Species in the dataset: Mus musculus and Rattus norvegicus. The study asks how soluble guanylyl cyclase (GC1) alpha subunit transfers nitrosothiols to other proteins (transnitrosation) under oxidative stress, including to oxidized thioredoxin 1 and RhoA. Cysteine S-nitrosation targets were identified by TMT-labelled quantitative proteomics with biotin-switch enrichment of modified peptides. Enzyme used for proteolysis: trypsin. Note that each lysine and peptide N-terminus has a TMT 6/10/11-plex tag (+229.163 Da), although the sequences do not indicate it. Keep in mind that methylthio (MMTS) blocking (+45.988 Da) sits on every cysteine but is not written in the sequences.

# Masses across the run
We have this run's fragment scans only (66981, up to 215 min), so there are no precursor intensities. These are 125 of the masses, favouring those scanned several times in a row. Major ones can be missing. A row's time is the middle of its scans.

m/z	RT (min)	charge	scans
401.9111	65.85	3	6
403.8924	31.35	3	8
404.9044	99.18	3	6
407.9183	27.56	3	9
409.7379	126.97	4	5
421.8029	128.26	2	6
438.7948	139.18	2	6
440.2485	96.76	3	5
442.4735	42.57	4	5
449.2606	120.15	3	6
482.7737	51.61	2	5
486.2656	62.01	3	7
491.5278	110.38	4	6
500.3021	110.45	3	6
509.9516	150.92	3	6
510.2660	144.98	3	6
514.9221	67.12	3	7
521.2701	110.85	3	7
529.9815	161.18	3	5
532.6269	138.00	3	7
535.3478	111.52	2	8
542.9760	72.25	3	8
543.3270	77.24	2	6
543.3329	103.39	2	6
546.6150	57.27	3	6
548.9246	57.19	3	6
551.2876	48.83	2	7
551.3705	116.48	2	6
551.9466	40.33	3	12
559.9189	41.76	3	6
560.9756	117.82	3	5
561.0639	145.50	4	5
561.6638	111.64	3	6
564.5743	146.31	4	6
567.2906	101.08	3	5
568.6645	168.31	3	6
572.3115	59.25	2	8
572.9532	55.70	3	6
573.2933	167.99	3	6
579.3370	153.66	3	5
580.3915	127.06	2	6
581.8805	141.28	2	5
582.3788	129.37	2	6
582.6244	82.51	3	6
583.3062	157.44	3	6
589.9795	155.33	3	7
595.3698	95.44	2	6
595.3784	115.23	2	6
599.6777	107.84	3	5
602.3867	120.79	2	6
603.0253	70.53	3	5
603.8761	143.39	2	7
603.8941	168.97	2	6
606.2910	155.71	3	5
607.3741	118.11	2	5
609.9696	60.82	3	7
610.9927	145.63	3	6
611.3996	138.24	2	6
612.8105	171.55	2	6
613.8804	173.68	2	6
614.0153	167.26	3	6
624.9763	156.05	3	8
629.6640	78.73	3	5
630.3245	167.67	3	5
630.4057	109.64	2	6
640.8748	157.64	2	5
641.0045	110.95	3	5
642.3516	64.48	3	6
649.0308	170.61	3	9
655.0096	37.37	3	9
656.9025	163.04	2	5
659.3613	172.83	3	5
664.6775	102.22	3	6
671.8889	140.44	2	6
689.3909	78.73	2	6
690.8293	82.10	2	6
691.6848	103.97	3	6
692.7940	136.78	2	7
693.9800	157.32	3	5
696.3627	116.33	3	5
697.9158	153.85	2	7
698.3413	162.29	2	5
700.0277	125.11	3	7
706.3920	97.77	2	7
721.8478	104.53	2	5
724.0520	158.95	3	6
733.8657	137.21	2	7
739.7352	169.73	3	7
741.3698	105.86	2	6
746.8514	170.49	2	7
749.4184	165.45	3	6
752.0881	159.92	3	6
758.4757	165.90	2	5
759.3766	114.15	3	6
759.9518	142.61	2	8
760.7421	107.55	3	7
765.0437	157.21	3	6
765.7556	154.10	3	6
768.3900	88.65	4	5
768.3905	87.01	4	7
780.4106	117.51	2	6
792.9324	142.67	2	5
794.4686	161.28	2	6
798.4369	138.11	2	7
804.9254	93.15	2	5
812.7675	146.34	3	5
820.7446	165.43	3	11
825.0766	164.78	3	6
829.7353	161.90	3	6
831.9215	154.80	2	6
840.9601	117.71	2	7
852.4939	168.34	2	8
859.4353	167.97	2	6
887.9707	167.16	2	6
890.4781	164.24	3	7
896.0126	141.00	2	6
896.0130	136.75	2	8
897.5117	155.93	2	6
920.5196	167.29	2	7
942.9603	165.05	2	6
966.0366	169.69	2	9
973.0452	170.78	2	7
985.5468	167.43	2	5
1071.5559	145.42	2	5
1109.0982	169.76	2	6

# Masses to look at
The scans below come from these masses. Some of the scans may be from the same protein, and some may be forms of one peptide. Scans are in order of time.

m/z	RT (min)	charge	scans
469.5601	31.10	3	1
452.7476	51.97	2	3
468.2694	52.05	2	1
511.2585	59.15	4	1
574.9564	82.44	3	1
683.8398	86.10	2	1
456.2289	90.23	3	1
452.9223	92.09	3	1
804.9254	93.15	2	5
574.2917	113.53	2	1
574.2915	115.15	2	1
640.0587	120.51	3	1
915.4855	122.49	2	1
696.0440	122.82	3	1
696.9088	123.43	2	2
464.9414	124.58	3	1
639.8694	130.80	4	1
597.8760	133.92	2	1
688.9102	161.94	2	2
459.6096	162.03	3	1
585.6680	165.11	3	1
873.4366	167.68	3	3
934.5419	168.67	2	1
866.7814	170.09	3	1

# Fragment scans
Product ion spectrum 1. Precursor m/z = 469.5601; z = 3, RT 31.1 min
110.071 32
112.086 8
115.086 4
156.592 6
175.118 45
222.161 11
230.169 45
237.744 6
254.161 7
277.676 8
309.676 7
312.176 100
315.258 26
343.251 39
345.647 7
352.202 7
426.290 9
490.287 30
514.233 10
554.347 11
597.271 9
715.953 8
Leading candidate: IM[Oxidation]QQM[Oxidation]SDHR
Confidence: confident, 99%
Protein: N(G),N(G)-dimethylarginine dimethylaminohydrolase 1 (Ddah1, O08557, Rattus norvegicus)
What each peak is: imm H at 110.071; imm R-NH3 at 112.086; y2++ at 156.592; y1 at 175.118; intact tag at 230.169; y2 at 312.176; a1 at 315.258; b1 at 343.251; b2-CH4SO at 426.290; b2 at 490.287; y4 at 514.233; b3-CH4SO at 554.347; y5-CH4SO at 597.271

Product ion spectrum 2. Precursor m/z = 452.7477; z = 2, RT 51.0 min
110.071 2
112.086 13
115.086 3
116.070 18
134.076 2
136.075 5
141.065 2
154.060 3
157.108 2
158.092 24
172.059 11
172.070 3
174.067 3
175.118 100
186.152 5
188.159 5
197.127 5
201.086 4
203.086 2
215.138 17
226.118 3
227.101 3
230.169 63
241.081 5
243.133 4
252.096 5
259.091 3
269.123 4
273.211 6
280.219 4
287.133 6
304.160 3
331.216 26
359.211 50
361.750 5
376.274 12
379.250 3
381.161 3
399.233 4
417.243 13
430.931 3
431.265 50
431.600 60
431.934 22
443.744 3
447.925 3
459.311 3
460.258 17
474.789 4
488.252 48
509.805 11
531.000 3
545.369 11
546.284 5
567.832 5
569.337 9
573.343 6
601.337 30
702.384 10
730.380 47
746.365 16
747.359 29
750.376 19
Leading candidate: not identified

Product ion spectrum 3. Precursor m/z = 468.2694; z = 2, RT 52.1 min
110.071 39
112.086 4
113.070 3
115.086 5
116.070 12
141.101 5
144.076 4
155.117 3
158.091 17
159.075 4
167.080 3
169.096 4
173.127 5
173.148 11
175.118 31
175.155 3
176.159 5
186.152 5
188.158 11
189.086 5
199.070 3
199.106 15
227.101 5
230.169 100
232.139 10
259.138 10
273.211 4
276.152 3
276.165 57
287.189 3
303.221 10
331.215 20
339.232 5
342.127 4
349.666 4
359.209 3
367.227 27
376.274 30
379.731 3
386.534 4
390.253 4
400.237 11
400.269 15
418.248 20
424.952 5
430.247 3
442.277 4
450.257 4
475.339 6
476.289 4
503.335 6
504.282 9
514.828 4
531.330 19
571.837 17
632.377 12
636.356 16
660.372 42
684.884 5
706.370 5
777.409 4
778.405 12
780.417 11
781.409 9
Leading candidate: not identified

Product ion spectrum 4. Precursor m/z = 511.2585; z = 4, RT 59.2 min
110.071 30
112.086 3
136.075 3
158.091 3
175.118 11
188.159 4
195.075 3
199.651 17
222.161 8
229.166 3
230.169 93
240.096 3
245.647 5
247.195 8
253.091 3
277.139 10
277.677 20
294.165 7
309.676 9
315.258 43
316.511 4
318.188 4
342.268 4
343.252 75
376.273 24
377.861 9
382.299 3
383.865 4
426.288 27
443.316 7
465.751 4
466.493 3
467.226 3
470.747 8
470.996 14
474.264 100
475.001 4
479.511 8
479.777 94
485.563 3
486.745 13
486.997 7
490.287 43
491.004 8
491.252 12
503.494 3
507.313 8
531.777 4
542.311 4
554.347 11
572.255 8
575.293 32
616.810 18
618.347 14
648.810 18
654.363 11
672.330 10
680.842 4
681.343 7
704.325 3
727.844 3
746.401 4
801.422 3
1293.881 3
Compared with scan 1, this peptide measures about 635.35 Da heavier. Shared peaks include scan 1's b1 and b2. Moved by the same mass, divided by the ion's charge: scan 1's y2++ to 474.264 (y5++ here).
Leading candidate: IM[Oxidation]QQM[Oxidation]SDHRYDK
Confidence: confident, 99%
Protein: N(G),N(G)-dimethylarginine dimethylaminohydrolase 1 (Ddah1, O08557, Rattus norvegicus)
What each peak is: imm H at 110.071; imm R-NH3 at 112.086; imm Y at 136.075; intact tag at 230.169; int DH at 253.091; int HR at 294.165; a1 at 315.258; y5+++ at 316.511; b1 at 343.252; y1 at 376.273; y7+++ at 383.865; b2-CH4SO at 426.288; y5-NH3++ at 465.751; y5++ at 474.264; b2 at 490.287; y6++ at 531.777; b3-CH4SO at 554.347; int DHRY at 572.255; y7++ at 575.293; y8-CH4SO++ at 616.810; b3 at 618.347; y8++ at 648.810; y3 at 654.363; precursor+++ at 681.343; y9-NH3++ at 704.325; b4 at 746.401

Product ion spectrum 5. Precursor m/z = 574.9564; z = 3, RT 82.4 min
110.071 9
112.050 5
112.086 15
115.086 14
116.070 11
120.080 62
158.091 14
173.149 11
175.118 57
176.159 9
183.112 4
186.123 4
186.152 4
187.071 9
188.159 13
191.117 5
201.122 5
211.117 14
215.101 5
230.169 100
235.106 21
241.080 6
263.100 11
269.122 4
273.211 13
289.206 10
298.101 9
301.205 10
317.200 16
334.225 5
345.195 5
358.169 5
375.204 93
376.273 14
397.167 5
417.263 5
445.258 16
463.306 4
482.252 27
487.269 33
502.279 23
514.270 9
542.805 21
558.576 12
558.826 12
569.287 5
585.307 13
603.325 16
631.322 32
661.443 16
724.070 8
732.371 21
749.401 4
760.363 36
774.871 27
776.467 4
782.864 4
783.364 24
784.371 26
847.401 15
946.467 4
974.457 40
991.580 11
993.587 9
Leading candidate: SQGEEVDFARAER
Confidence: confident, 99%
Protein: N(G),N(G)-dimethylarginine dimethylaminohydrolase 1 (Ddah1, O08557, Rattus norvegicus)
What each peak is: imm R-NH3 at 112.086; imm F at 120.080; y1-NH3 at 158.091; y1 at 175.118; int GE at 187.071; int VD at 215.101; intact tag at 230.169; int DF-CO at 235.106; int DF at 263.100; a1 at 289.206; b1 at 317.200; y3-NH3 at 358.169; a2 at 417.263; b2 at 445.258; y8++ at 482.252; b3 at 502.279; y4-NH3 at 514.270; y5-NH3 at 585.307; a4 at 603.325; b4 at 631.322; y6-NH3 at 732.371; y6 at 749.401; b5 at 760.363; b12++ at 774.871; y7-NH3 at 847.401; y8-NH3 at 946.467; b7 at 974.457

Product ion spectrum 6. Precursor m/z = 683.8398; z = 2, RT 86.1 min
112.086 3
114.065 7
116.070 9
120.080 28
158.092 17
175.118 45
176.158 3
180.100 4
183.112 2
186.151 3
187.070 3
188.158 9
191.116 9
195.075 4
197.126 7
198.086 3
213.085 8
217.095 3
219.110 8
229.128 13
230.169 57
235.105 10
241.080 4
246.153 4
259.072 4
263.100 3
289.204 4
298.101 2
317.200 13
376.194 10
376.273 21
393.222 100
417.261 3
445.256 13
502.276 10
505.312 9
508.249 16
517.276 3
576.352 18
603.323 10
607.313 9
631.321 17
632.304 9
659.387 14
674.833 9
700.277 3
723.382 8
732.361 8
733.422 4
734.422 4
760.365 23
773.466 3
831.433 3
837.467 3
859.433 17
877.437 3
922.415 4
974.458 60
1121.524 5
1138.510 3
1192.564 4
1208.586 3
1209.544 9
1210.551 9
Relative to scan 5, the neutral mass is about 356.18 Da lighter. Recurring here: scan 5's b1, b2, b3, b4, b5, b7 and y1. Moved by the same mass: that scan's y6 to 393.222 (y3 here).
Leading candidate: SQGEEVDFAR
Confidence: confident, 99%
Protein: N(G),N(G)-dimethylarginine dimethylaminohydrolase 1 (Ddah1, O08557, Rattus norvegicus)
What each peak is: imm R-NH3 at 112.086; imm F at 120.080; y1-NH3 at 158.092; y1 at 175.118; int GE at 187.070; int FA-CO at 191.116; int FA at 219.110; y2-NH3 at 229.128; intact tag at 230.169; int DF-CO at 235.105; y2 at 246.153; int DF at 263.100; a1 at 289.204; b1 at 317.200; y3-NH3 at 376.194; y3 at 393.222; a2 at 417.261; b2 at 445.256; b3 at 502.276; y4 at 508.249; a4 at 603.323; y5 at 607.313; b4 at 631.321; precursor-H2O++ at 674.833; b5 at 760.365; a6 at 831.433; b6 at 859.433; y8 at 922.415; b7 at 974.458; b8 at 1121.524; b9 at 1192.564

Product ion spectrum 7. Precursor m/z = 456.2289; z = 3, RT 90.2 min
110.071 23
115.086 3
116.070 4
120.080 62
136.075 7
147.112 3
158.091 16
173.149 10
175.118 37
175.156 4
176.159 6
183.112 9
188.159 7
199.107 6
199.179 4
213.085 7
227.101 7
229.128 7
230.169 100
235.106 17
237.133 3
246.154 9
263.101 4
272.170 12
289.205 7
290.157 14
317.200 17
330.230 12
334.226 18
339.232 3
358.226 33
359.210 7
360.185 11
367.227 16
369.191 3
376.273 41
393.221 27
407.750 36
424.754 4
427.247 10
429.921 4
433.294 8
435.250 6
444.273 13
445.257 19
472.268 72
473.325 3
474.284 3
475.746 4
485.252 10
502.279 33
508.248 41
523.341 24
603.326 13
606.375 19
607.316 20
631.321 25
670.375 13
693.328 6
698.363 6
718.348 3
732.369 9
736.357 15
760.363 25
The same neutral mass as scan 6, at another charge, but 4 min later. The peaks in common include scan 6's b3, b4, b5, y1, y2, y3, y4 and y5.
Leading candidate: SQGEEVDFAR
Confidence: confident, 99%
Protein: N(G),N(G)-dimethylarginine dimethylaminohydrolase 1 (Ddah1, O08557, Rattus norvegicus)
What each peak is: imm F at 120.080; y1-NH3 at 158.091; y1 at 175.118; y2-NH3 at 229.128; intact tag at 230.169; y2 at 246.154; a1 at 289.205; b1 at 317.200; y3 at 393.221; b2-H2O at 427.247; b2 at 445.257; a3 at 474.284; b3-NH3 at 485.252; b3 at 502.279; y4 at 508.248; a4 at 603.326; y5 at 607.316; b4 at 631.321; y6-H2O at 718.348; a5 at 732.369; y6 at 736.357; b5 at 760.363

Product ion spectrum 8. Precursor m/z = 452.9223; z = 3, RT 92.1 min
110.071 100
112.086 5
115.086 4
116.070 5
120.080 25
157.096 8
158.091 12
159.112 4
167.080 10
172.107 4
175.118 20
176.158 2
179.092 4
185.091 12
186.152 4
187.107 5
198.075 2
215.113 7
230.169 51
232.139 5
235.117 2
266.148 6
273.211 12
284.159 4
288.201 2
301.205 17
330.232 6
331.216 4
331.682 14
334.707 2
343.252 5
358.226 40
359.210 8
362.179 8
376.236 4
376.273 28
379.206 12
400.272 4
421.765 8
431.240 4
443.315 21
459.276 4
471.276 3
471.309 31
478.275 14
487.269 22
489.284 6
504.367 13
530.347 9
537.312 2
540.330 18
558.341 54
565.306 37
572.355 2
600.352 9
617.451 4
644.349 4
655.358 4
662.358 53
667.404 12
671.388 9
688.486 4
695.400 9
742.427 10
Leading candidate: AGLSHPSVFGR
Confidence: confident, 99%
Protein: N(G),N(G)-dimethylarginine dimethylaminohydrolase 1 (Ddah1, O08557, Rattus norvegicus)
What each peak is: imm H at 110.071; imm R-NH3 at 112.086; imm F at 120.080; int PS-CO at 157.096; y1-NH3 at 158.091; int SV-CO at 159.112; int PS-H2O at 167.080; y1 at 175.118; int PS at 185.091; int SV at 187.107; y2-NH3 at 215.113; intact tag at 230.169; y2 at 232.139; int HP at 235.117; int PSV-H2O at 266.148; a1 at 273.211; int PSV at 284.159; b1 at 301.205; a2 at 330.232; y6++ at 331.682; b2 at 358.226; y3-NH3 at 362.179; y3 at 379.206; b7-H2O++ at 431.240; a3 at 443.315; b3 at 471.309; y4 at 478.275; a4 at 530.347; b4-H2O at 540.330; b4 at 558.341; y5 at 565.306; y6-H2O at 644.349; y6 at 662.358; a5 at 667.404; b5 at 695.400

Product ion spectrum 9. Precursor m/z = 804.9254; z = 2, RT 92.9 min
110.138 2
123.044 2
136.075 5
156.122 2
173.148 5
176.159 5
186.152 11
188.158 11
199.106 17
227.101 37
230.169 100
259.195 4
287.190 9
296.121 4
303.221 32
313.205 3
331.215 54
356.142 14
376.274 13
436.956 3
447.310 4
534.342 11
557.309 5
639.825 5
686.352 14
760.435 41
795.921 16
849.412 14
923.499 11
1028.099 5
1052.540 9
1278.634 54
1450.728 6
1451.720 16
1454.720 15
Leading candidate: TPEEYPESAK
Confidence: confident, 99%
Protein: N(G),N(G)-dimethylarginine dimethylaminohydrolase 1 (Ddah1, O08557, Rattus norvegicus)
What each peak is: imm Y at 136.075; int PE-CO at 199.106; int PE at 227.101; intact tag at 230.169; a1 at 303.221; b1 at 331.215; int PEE at 356.142; y1 at 376.274; y2 at 447.310; y3 at 534.342; b3 at 557.309; y9++ at 639.825; b4 at 686.352; y5 at 760.435; precursor-H2O++ at 795.921; b5 at 849.412; y6 at 923.499; y7 at 1052.540; y9 at 1278.634

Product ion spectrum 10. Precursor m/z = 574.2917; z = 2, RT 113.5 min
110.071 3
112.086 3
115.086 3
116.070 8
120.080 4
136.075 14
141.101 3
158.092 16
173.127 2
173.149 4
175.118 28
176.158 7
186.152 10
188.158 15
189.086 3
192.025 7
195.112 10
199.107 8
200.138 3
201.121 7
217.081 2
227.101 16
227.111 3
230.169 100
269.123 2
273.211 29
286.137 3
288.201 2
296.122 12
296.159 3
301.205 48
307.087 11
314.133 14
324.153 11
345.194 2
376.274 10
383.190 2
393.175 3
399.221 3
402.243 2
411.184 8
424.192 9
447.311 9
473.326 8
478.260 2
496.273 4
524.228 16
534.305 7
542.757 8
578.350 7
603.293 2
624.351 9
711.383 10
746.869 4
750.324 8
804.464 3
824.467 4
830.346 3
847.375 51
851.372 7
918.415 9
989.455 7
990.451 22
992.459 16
Leading candidate: APPESLCR
Confidence: confident, 99%
Protein: N(G),N(G)-dimethylarginine dimethylaminohydrolase 1 (Ddah1, O08557, Rattus norvegicus)
What each peak is: imm R-NH3 at 112.086; y1-NH3 at 158.092; y1 at 175.118; intact tag at 230.169; a1 at 273.211; int PES-H2O at 296.122; b1 at 301.205; y2-NH3 at 307.087; int PES at 314.133; int PPE at 324.153; int PPES at 411.184; y7++ at 424.192; y4 at 524.228; b4 at 624.351; b5 at 711.383; y6 at 750.324; b6 at 824.467; y7-NH3 at 830.346; y7 at 847.375

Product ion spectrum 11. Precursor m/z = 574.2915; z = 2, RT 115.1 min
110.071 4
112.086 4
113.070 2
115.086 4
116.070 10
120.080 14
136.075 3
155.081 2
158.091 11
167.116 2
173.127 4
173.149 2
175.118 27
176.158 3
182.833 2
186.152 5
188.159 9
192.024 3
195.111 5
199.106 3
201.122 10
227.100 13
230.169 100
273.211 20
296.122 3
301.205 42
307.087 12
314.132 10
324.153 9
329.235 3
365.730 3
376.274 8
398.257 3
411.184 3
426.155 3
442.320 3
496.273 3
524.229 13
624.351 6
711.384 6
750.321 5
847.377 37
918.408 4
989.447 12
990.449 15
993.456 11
Same precursor as scan 10, but 2 min later. The peaks in common include scan 10's b1, b4, b5, y1, y4, y6 and y7.
Leading candidate: APPESLCR
Confidence: confident, 98%
Protein: N(G),N(G)-dimethylarginine dimethylaminohydrolase 1 (Ddah1, O08557, Rattus norvegicus)
What each peak is: imm R-NH3 at 112.086; y1-NH3 at 158.091; y1 at 175.118; intact tag at 230.169; a1 at 273.211; int PES-H2O at 296.122; b1 at 301.205; y2-NH3 at 307.087; int PES at 314.132; int PPE at 324.153; b2 at 398.257; int PPES at 411.184; y4 at 524.229; b4 at 624.351; b5 at 711.384; y6 at 750.321; y7 at 847.377

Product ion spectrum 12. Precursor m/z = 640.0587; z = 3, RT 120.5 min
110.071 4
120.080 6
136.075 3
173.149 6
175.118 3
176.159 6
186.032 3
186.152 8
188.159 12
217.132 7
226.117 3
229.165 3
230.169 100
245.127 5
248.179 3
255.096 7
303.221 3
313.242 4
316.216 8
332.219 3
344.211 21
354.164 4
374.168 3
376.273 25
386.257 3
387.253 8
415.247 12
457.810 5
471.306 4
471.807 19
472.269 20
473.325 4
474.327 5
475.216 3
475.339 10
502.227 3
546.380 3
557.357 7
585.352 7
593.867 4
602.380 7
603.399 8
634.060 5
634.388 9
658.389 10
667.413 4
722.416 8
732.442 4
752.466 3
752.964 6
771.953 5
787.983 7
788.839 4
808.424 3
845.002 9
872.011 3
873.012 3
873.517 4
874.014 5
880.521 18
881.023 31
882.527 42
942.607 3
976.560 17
Leading candidate: NAGLKPFEQVK
Confidence: confident, 99%
Protein: Long-chain-fatty-acid--CoA ligase 1 (Acsl1, P18163, Rattus norvegicus)
What each peak is: imm F at 120.080; intact tag at 230.169; a1 at 316.216; b1 at 344.211; int PFE at 374.168; y1 at 376.273; a2 at 387.253; b2 at 415.247; b5++ at 471.807; b3 at 472.269; y2 at 475.339; int PFEQ at 502.227; a4 at 557.357; b4 at 585.352; b7++ at 593.867; int KPF at 602.380; y3 at 603.399; precursor-H2O+++ at 634.060; precursor-NH3+++ at 634.388; b8++ at 658.389; y7++ at 667.413; b9++ at 722.416; y4 at 732.442; y9++ at 752.466; b10++ at 771.953; y10++ at 787.983; b5 at 942.607; y6 at 976.560

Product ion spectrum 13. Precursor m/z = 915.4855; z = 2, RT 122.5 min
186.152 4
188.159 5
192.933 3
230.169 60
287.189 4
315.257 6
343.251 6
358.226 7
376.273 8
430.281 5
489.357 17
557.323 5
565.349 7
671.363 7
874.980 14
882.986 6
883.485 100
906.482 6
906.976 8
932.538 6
Leading candidate: no peptide assigned

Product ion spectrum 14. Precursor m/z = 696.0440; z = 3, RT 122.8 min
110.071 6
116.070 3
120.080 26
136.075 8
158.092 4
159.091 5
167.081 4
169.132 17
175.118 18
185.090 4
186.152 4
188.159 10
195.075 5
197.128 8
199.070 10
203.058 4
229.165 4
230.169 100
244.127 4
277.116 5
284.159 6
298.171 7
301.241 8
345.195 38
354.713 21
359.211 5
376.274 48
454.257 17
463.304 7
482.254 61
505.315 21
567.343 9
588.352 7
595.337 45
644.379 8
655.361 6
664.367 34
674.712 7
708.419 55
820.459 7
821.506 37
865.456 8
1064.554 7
Leading candidate: DHLLIPVSNSEM[Oxidation]EK
Confidence: confident, 99%
Protein: N(G),N(G)-dimethylarginine dimethylaminohydrolase 1 (Ddah1, O08557, Rattus norvegicus)
What each peak is: imm H at 110.071; int PV-CO at 169.132; int PV at 197.128; intact tag at 230.169; int PVS at 284.159; b3++ at 298.171; b1 at 345.195; b4++ at 354.713; y1 at 376.274; a2 at 454.257; b2 at 482.254; y2 at 505.315; a3 at 567.343; y3-CH4SO at 588.352; b3 at 595.337; precursor-CH4SO+++ at 674.712; b4 at 708.419; b5 at 821.506

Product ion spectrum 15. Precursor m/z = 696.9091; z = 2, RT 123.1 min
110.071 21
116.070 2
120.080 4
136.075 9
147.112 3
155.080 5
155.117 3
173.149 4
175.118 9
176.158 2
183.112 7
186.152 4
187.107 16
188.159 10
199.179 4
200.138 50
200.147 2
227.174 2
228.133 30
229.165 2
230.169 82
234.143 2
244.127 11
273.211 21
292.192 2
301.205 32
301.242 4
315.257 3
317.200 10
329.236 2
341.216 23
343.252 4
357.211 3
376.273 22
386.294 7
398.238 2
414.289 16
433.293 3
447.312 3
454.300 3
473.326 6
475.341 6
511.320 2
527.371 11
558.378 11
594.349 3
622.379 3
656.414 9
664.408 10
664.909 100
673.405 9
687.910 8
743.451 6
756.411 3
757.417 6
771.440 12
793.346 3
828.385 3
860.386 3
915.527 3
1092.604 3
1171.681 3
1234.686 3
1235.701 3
Leading candidate: AILEDM[Oxidation]VK
Confidence: confident, 99%
Protein: Long-chain-fatty-acid--CoA ligase 1 (Acsl1, P18163, Rattus norvegicus)
What each peak is: intact tag at 230.169; a1 at 273.211; b1 at 301.205; y1 at 376.273; a2 at 386.294; b2 at 414.289; y2 at 475.341; b3 at 527.371; y3-CH4SO at 558.378; y3 at 622.379; b4 at 656.414; precursor-CH4SO++ at 664.909; y4-CH4SO at 673.405; b5 at 771.440; y6-CH4SO at 915.527; y7 at 1092.604

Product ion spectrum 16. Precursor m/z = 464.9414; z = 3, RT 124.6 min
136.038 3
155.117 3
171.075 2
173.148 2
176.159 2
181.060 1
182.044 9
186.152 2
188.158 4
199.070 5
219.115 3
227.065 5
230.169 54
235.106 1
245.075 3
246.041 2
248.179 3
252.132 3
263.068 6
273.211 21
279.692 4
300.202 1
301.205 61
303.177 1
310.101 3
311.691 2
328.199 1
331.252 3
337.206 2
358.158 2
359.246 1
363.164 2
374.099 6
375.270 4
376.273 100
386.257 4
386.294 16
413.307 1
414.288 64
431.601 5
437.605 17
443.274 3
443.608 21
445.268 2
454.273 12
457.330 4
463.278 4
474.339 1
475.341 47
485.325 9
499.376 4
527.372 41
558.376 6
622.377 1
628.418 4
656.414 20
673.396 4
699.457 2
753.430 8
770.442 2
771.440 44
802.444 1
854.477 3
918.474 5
Same neutral mass as scan 15, at another charge, but 2 min later. Shared peaks include scan 15's b1, b2, b3, b4, b5, y1, y2 and y3.
Leading candidate: AILEDM[Oxidation]VK
Confidence: confident, 99%
Protein: Long-chain-fatty-acid--CoA ligase 1 (Acsl1, P18163, Rattus norvegicus)
What each peak is: int ED-H2O at 227.065; intact tag at 230.169; int ED at 245.075; int DM[Oxidation] at 263.068; a1 at 273.211; y3-CH4SO++ at 279.692; b1 at 301.205; y3-NH3++ at 303.177; y3++ at 311.691; int LED at 358.158; y1-NH3 at 359.246; y1 at 376.273; a2 at 386.294; b2 at 414.288; precursor-CH4SO+++ at 443.608; y2-H2O at 457.330; y2 at 475.341; a3 at 499.376; b3 at 527.372; y3-CH4SO at 558.376; y3 at 622.377; a4 at 628.418; b4 at 656.414; b5-H2O at 753.430; b5 at 771.440; y5-CH4SO at 802.444; b6-CH4SO at 854.477; b6 at 918.474

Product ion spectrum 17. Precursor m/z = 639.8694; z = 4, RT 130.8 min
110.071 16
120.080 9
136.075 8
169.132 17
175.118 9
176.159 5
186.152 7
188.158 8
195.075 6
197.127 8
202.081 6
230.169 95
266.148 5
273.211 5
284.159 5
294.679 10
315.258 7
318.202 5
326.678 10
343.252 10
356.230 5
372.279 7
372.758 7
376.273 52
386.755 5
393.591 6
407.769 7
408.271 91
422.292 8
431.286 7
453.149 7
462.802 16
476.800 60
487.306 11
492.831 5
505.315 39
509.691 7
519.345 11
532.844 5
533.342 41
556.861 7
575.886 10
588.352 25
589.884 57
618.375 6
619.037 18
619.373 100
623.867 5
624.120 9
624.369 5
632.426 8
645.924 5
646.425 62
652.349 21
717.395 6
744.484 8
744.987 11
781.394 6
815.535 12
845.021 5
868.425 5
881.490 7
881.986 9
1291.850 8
Against scan 14, the neutral mass is about 470.34 Da heavier. Shared peaks include that scan's y1 and y2. Moved by the same mass, divided by the ion's charge: scan 14's b1 to 815.535 (b3 here), b3++ to 533.342 (b5++ here), b4++ to 589.884 (b6++ here), b5 to 1291.850 (b7 here).
Leading candidate: LKDHLLIPVSNSEM[Oxidation]EK
Confidence: confident, 99%
Protein: N(G),N(G)-dimethylarginine dimethylaminohydrolase 1 (Ddah1, O08557, Rattus norvegicus)
What each peak is: imm H at 110.071; int PV-CO at 169.132; int PV at 197.127; int SN at 202.081; intact tag at 230.169; int PVS-H2O at 266.148; int PVS at 284.159; y3-CH4SO++ at 294.679; a1 at 315.258; b4+++ at 318.202; y3++ at 326.678; b1 at 343.252; y1 at 376.273; b6+++ at 393.591; b3++ at 408.271; b7+++ at 431.286; b4++ at 476.800; y2-H2O at 487.306; y2 at 505.315; b5++ at 533.342; y3-CH4SO at 588.352; b6++ at 589.884; precursor-CH4SO++++ at 623.867; precursor-CH4SO++++ M+1 at 624.120; precursor-CH4SO++++ M+2 at 624.369; b7++ at 646.425; y3 at 652.349; y4-CH4SO at 717.395; b9++ at 744.484; b9++ M+1 at 744.987; y4 at 781.394; b3 at 815.535; b11++ at 845.021; y5 at 868.425; b7 at 1291.850

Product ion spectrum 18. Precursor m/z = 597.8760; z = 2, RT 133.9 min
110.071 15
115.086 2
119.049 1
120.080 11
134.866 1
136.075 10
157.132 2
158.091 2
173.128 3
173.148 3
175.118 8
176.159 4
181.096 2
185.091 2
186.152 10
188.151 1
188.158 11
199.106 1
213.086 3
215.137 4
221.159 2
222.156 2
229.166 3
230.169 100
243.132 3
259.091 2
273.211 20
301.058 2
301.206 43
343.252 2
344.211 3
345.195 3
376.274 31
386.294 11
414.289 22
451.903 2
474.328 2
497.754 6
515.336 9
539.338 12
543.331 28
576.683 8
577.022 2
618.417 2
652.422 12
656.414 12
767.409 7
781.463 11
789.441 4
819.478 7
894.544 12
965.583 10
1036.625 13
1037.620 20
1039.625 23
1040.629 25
Leading candidate: no reliable match

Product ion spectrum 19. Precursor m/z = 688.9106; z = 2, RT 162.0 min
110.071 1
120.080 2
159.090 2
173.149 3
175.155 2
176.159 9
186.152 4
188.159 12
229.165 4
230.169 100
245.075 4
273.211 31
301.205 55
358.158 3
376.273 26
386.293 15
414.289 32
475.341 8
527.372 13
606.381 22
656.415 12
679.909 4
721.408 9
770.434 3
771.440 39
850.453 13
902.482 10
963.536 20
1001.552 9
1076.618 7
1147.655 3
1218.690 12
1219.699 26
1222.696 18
Relative to scan 16, the neutral mass is about 16.00 Da lighter. Shared peaks include scan 16's b1, b2, b3, b4, b5, y1 and y2. Moved by the same mass: that scan's b6 to 902.482, y3 to 606.381.
Leading candidate: AILEDMVK
Confidence: confident, 99%
Protein: Long-chain-fatty-acid--CoA ligase 1 (Acsl1, P18163, Rattus norvegicus)
What each peak is: intact tag at 230.169; int ED at 245.075; a1 at 273.211; b1 at 301.205; int LED at 358.158; y1 at 376.273; a2 at 386.293; b2 at 414.289; y2 at 475.341; b3 at 527.372; y3 at 606.381; b4 at 656.415; precursor-H2O++ at 679.909; y4 at 721.408; b5 at 771.440; y5 at 850.453; b6 at 902.482; y6 at 963.536; b7 at 1001.552; y7 at 1076.618

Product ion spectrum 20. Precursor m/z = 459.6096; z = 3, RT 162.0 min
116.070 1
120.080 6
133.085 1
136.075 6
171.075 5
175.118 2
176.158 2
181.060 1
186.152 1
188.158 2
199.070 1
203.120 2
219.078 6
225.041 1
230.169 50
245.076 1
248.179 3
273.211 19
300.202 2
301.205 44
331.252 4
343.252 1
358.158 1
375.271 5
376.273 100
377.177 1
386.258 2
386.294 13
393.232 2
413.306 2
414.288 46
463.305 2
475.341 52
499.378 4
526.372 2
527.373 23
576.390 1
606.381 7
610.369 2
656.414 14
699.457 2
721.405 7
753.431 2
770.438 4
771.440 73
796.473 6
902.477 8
The same neutral mass as scan 19, at another charge and at about the same time. Shared peaks include that scan's b3, b4, b5, b6, y1, y2, y3 and y4.
Leading candidate: AILEDMVK
Confidence: confident, 99%
Protein: Long-chain-fatty-acid--CoA ligase 1 (Acsl1, P18163, Rattus norvegicus)
What each peak is: intact tag at 230.169; int ED at 245.076; a1 at 273.211; b1 at 301.205; int LED at 358.158; y1 at 376.273; a2 at 386.294; b2 at 414.288; y2 at 475.341; a3 at 499.378; b3 at 527.373; y3 at 606.381; b4 at 656.414; y4 at 721.405; b5-H2O at 753.431; b5 at 771.440; b6 at 902.477

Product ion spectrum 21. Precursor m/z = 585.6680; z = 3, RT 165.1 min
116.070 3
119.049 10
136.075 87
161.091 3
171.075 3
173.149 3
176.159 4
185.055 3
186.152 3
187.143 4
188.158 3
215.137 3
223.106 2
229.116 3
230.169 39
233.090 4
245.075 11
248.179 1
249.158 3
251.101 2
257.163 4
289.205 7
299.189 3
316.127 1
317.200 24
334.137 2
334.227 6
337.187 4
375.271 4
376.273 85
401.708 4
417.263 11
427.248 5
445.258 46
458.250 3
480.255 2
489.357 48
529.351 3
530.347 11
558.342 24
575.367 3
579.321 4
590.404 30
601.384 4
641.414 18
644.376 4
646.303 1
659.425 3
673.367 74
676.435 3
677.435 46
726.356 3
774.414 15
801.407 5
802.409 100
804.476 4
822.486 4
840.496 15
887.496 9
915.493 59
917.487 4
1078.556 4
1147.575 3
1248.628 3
Leading candidate: SQIDELYSTIK
Confidence: confident, 99%
Protein: Long-chain-fatty-acid--CoA ligase 1 (Acsl1, P18163, Rattus norvegicus)
What each peak is: imm Y at 136.075; int TI-CO at 187.143; int TI at 215.137; int YS-CO at 223.106; int ID at 229.116; intact tag at 230.169; int YS-H2O at 233.090; int DE at 245.075; int YS at 251.101; a1 at 289.205; b1 at 317.200; y1 at 376.273; a2 at 417.263; b2-H2O at 427.248; b2 at 445.258; y2 at 489.357; a3 at 530.347; b3 at 558.342; y3 at 590.404; y4-H2O at 659.425; b4 at 673.367; y4 at 677.435; a5 at 774.414; b5 at 802.409; y5-H2O at 822.486; y5 at 840.496; a6 at 887.496; b6 at 915.493; b7 at 1078.556; b8-H2O at 1147.575; b9-H2O at 1248.628

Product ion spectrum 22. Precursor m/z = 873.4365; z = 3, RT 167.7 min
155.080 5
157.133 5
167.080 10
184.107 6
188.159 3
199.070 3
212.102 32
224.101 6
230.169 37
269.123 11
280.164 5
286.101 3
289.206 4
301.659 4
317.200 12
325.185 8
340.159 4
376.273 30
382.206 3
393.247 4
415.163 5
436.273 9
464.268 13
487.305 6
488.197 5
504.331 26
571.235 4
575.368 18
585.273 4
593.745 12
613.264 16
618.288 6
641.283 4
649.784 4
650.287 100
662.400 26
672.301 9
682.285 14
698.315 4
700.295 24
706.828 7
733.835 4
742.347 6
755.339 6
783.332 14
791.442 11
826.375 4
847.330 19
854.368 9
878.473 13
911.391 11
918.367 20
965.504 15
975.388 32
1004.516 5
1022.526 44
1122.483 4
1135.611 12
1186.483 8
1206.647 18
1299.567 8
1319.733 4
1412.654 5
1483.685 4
Leading candidate: SFCSM[Oxidation]AGPNLIAIGSSESAQK
Confidence: confident, 99%
Protein: N(G),N(G)-dimethylarginine dimethylaminohydrolase 1 (Ddah1, O08557, Rattus norvegicus)
What each peak is: int GP at 155.080; int PN-CO at 184.107; int PN at 212.102; intact tag at 230.169; int GPN at 269.123; a1 at 289.206; b1 at 317.200; int PNL at 325.185; int AGPN at 340.159; y1 at 376.273; int GPNL at 382.206; a2 at 436.273; b2 at 464.268; y2-NH3 at 487.305; y2 at 504.331; y3 at 575.368; a3 at 585.273; b3 at 613.264; y4 at 662.400; a4 at 672.301; b4-H2O at 682.285; b4 at 700.295; b5-CH4SO at 783.332; y5 at 791.442; b5 at 847.330; b6-CH4SO at 854.368; y6 at 878.473; b7-CH4SO at 911.391; b6 at 918.367; y7 at 965.504; b7 at 975.388; y8-H2O at 1004.516; y8 at 1022.526; b9-CH4SO at 1122.483; y9 at 1135.611; b9 at 1186.483; y10 at 1206.647; b10 at 1299.567; y11 at 1319.733; b11 at 1412.654; b12 at 1483.685

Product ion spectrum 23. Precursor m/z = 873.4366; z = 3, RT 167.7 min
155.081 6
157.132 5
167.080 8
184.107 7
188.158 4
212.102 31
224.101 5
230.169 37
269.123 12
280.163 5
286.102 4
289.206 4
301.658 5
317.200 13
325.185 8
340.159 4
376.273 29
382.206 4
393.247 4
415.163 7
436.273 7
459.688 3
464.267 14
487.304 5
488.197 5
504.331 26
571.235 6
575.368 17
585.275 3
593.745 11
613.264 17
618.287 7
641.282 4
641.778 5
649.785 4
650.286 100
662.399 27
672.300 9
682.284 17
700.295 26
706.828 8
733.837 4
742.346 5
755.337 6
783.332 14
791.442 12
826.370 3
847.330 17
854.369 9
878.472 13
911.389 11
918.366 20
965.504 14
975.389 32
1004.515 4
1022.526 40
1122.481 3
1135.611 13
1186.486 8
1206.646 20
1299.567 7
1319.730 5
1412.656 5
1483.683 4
Same precursor as scan 22 and at about the same time. The peaks in common include that scan's y4, y5, y6, y7, y8, y9, y10 and y11.
Leading candidate: SFCSM[Oxidation]AGPNLIAIGSSESAQK
Confidence: confident, 99%
Protein: N(G),N(G)-dimethylarginine dimethylaminohydrolase 1 (Ddah1, O08557, Rattus norvegicus)
What each peak is: int GP at 155.081; int PN-CO at 184.107; int PN at 212.102; intact tag at 230.169; int GPN at 269.123; a1 at 289.206; b1 at 317.200; int PNL at 325.185; int AGPN at 340.159; y1 at 376.273; int GPNL at 382.206; a2 at 436.273; b2 at 464.267; y2-NH3 at 487.304; y2 at 504.331; y3 at 575.368; a3 at 585.275; b3 at 613.264; y4 at 662.399; a4 at 672.300; b4-H2O at 682.284; b4 at 700.295; b5-CH4SO at 783.332; y5 at 791.442; b5 at 847.330; b6-CH4SO at 854.369; y6 at 878.472; b7-CH4SO at 911.389; b6 at 918.366; y7 at 965.504; b7 at 975.389; y8-H2O at 1004.515; y8 at 1022.526; b9-CH4SO at 1122.481; y9 at 1135.611; b9 at 1186.486; y10 at 1206.646; b10 at 1299.567; y11 at 1319.730; b11 at 1412.656; b12 at 1483.683

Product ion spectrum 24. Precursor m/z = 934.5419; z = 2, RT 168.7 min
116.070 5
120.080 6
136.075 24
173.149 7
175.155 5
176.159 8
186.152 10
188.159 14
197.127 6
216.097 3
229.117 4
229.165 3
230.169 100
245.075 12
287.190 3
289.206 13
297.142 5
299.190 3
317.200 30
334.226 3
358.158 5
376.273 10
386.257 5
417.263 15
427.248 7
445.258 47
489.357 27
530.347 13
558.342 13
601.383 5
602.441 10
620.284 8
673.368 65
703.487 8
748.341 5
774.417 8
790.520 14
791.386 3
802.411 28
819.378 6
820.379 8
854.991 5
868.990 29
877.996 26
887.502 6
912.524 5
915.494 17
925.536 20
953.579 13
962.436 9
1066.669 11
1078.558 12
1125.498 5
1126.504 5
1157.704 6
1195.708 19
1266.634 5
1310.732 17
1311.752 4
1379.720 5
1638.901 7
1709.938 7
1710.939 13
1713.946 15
Relative to scan 21, this peptide measures about 113.09 Da heavier. The peaks in common include that scan's b1, b2, b3, b4, b5, b6 and b7. Moved by the same mass: scan 21's y1 to 489.357 (y2 here), y2 to 602.441 (y3 here), y3 to 703.487 (y4 here), y4 to 790.520 (y5 here), y5 to 953.579 (y6 here).
Leading candidate: SQIDELYSTIKI
Confidence: confident, 99%
Protein: Long-chain-fatty-acid--CoA ligase 1 (Acsl1, P18163, Rattus norvegicus)
What each peak is: imm Y at 136.075; int ID at 229.117; intact tag at 230.169; int DE at 245.075; a1 at 289.206; b1 at 317.200; int IDE at 358.158; a2 at 417.263; b2-H2O at 427.248; b2 at 445.258; y2 at 489.357; a3 at 530.347; b3 at 558.342; y3 at 602.441; b4 at 673.368; y4 at 703.487; a5 at 774.417; y5 at 790.520; b5 at 802.411; b11++ at 868.990; a6 at 887.502; b6 at 915.494; precursor-H2O++ at 925.536; y6 at 953.579; y7 at 1066.669; b7 at 1078.558; y8 at 1195.708; b9 at 1266.634; y9 at 1310.732; b10 at 1379.720

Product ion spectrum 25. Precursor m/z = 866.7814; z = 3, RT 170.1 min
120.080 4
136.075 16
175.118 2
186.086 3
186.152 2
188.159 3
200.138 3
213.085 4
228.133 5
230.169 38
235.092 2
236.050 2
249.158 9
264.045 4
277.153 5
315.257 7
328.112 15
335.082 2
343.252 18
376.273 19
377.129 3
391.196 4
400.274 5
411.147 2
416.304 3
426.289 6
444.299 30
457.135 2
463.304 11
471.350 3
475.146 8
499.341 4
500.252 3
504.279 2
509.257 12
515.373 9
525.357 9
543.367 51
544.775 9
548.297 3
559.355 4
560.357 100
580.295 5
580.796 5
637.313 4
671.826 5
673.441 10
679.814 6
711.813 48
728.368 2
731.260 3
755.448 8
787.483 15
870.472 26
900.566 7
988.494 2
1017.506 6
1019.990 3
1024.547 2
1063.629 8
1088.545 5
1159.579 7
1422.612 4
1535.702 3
Leading candidate: LTVPDDM[Oxidation]AANCIYLNIPSK
Confidence: confident, 99%
Protein: N(G),N(G)-dimethylarginine dimethylaminohydrolase 1 (Ddah1, O08557, Rattus norvegicus)
What each peak is: imm Y at 136.075; int AN at 186.086; int LN-CO at 200.138; int PD at 213.085; int LN at 228.133; intact tag at 230.169; int NC-CO at 236.050; int IY-CO at 249.158; int NC at 264.045; int IY at 277.153; a1 at 315.257; int PDD at 328.112; int ANC at 335.082; b1 at 343.252; y1 at 376.273; int NCI at 377.129; int YLN at 391.196; a2 at 416.304; b2-H2O at 426.289; b2 at 444.299; y2 at 463.304; int PDDM[Oxidation] at 475.146; int IYLN at 504.279; a3 at 515.373; b3-H2O at 525.357; b3 at 543.367; y3 at 560.357; y4 at 673.441; b5 at 755.448; y5 at 787.483; b6 at 870.472; y6 at 900.566; b7 at 1017.506; b8-CH4SO at 1024.547; y7 at 1063.629; b8 at 1088.545; b9 at 1159.579; b11 at 1422.612; b12 at 1535.702

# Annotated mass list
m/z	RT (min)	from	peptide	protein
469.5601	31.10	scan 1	IM[Oxidation]QQM[Oxidation]SDHR	Ddah1
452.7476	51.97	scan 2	no label	-
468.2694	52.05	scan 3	no label	-
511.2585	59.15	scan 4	IM[Oxidation]QQM[Oxidation]SDHRYDK	Ddah1
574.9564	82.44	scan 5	SQGEEVDFARAER	Ddah1
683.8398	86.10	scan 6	SQGEEVDFAR	Ddah1
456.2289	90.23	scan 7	SQGEEVDFAR	Ddah1
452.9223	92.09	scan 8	AGLSHPSVFGR	Ddah1
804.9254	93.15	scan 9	TPEEYPESAK	Ddah1
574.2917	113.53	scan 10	APPESLCR	Ddah1
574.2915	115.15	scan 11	APPESLCR	Ddah1
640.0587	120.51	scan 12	NAGLKPFEQVK	Acsl1
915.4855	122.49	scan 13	no label	-
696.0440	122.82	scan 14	DHLLIPVSNSEM[Oxidation]EK	Ddah1
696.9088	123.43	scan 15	AILEDM[Oxidation]VK	Acsl1
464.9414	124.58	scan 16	AILEDM[Oxidation]VK	Acsl1
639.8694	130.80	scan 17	LKDHLLIPVSNSEM[Oxidation]EK	Ddah1
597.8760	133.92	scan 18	no label	-
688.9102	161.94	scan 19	AILEDMVK	Acsl1
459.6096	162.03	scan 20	AILEDMVK	Acsl1
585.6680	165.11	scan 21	SQIDELYSTIK	Acsl1
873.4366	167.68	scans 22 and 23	SFCSM[Oxidation]AGPNLIAIGSSESAQK	Ddah1
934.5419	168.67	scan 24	SQIDELYSTIKI	Acsl1
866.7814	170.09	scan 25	LTVPDDM[Oxidation]AANCIYLNIPSK	Ddah1

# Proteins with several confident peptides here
- Scans 1, 4, 5, 6, 7, 8, 9, 10, 11, 14, 17, 22, 23 and 25: 11 peptides of N(G),N(G)-dimethylarginine dimethylaminohydrolase 1 (Ddah1, O08557, Rattus norvegicus). These scans cover residues 2-12, 20-27, 33-45, 176-196, 200-230, 238-247 and 252-267 of its 285 residues.
- Scans 12, 15, 16, 19, 20, 21 and 24: 4 peptides of Long-chain-fatty-acid--CoA ligase 1 (Acsl1, P18163, Rattus norvegicus). These scans cover residues 634-641, 645-655 and 688-699 of its 699 residues.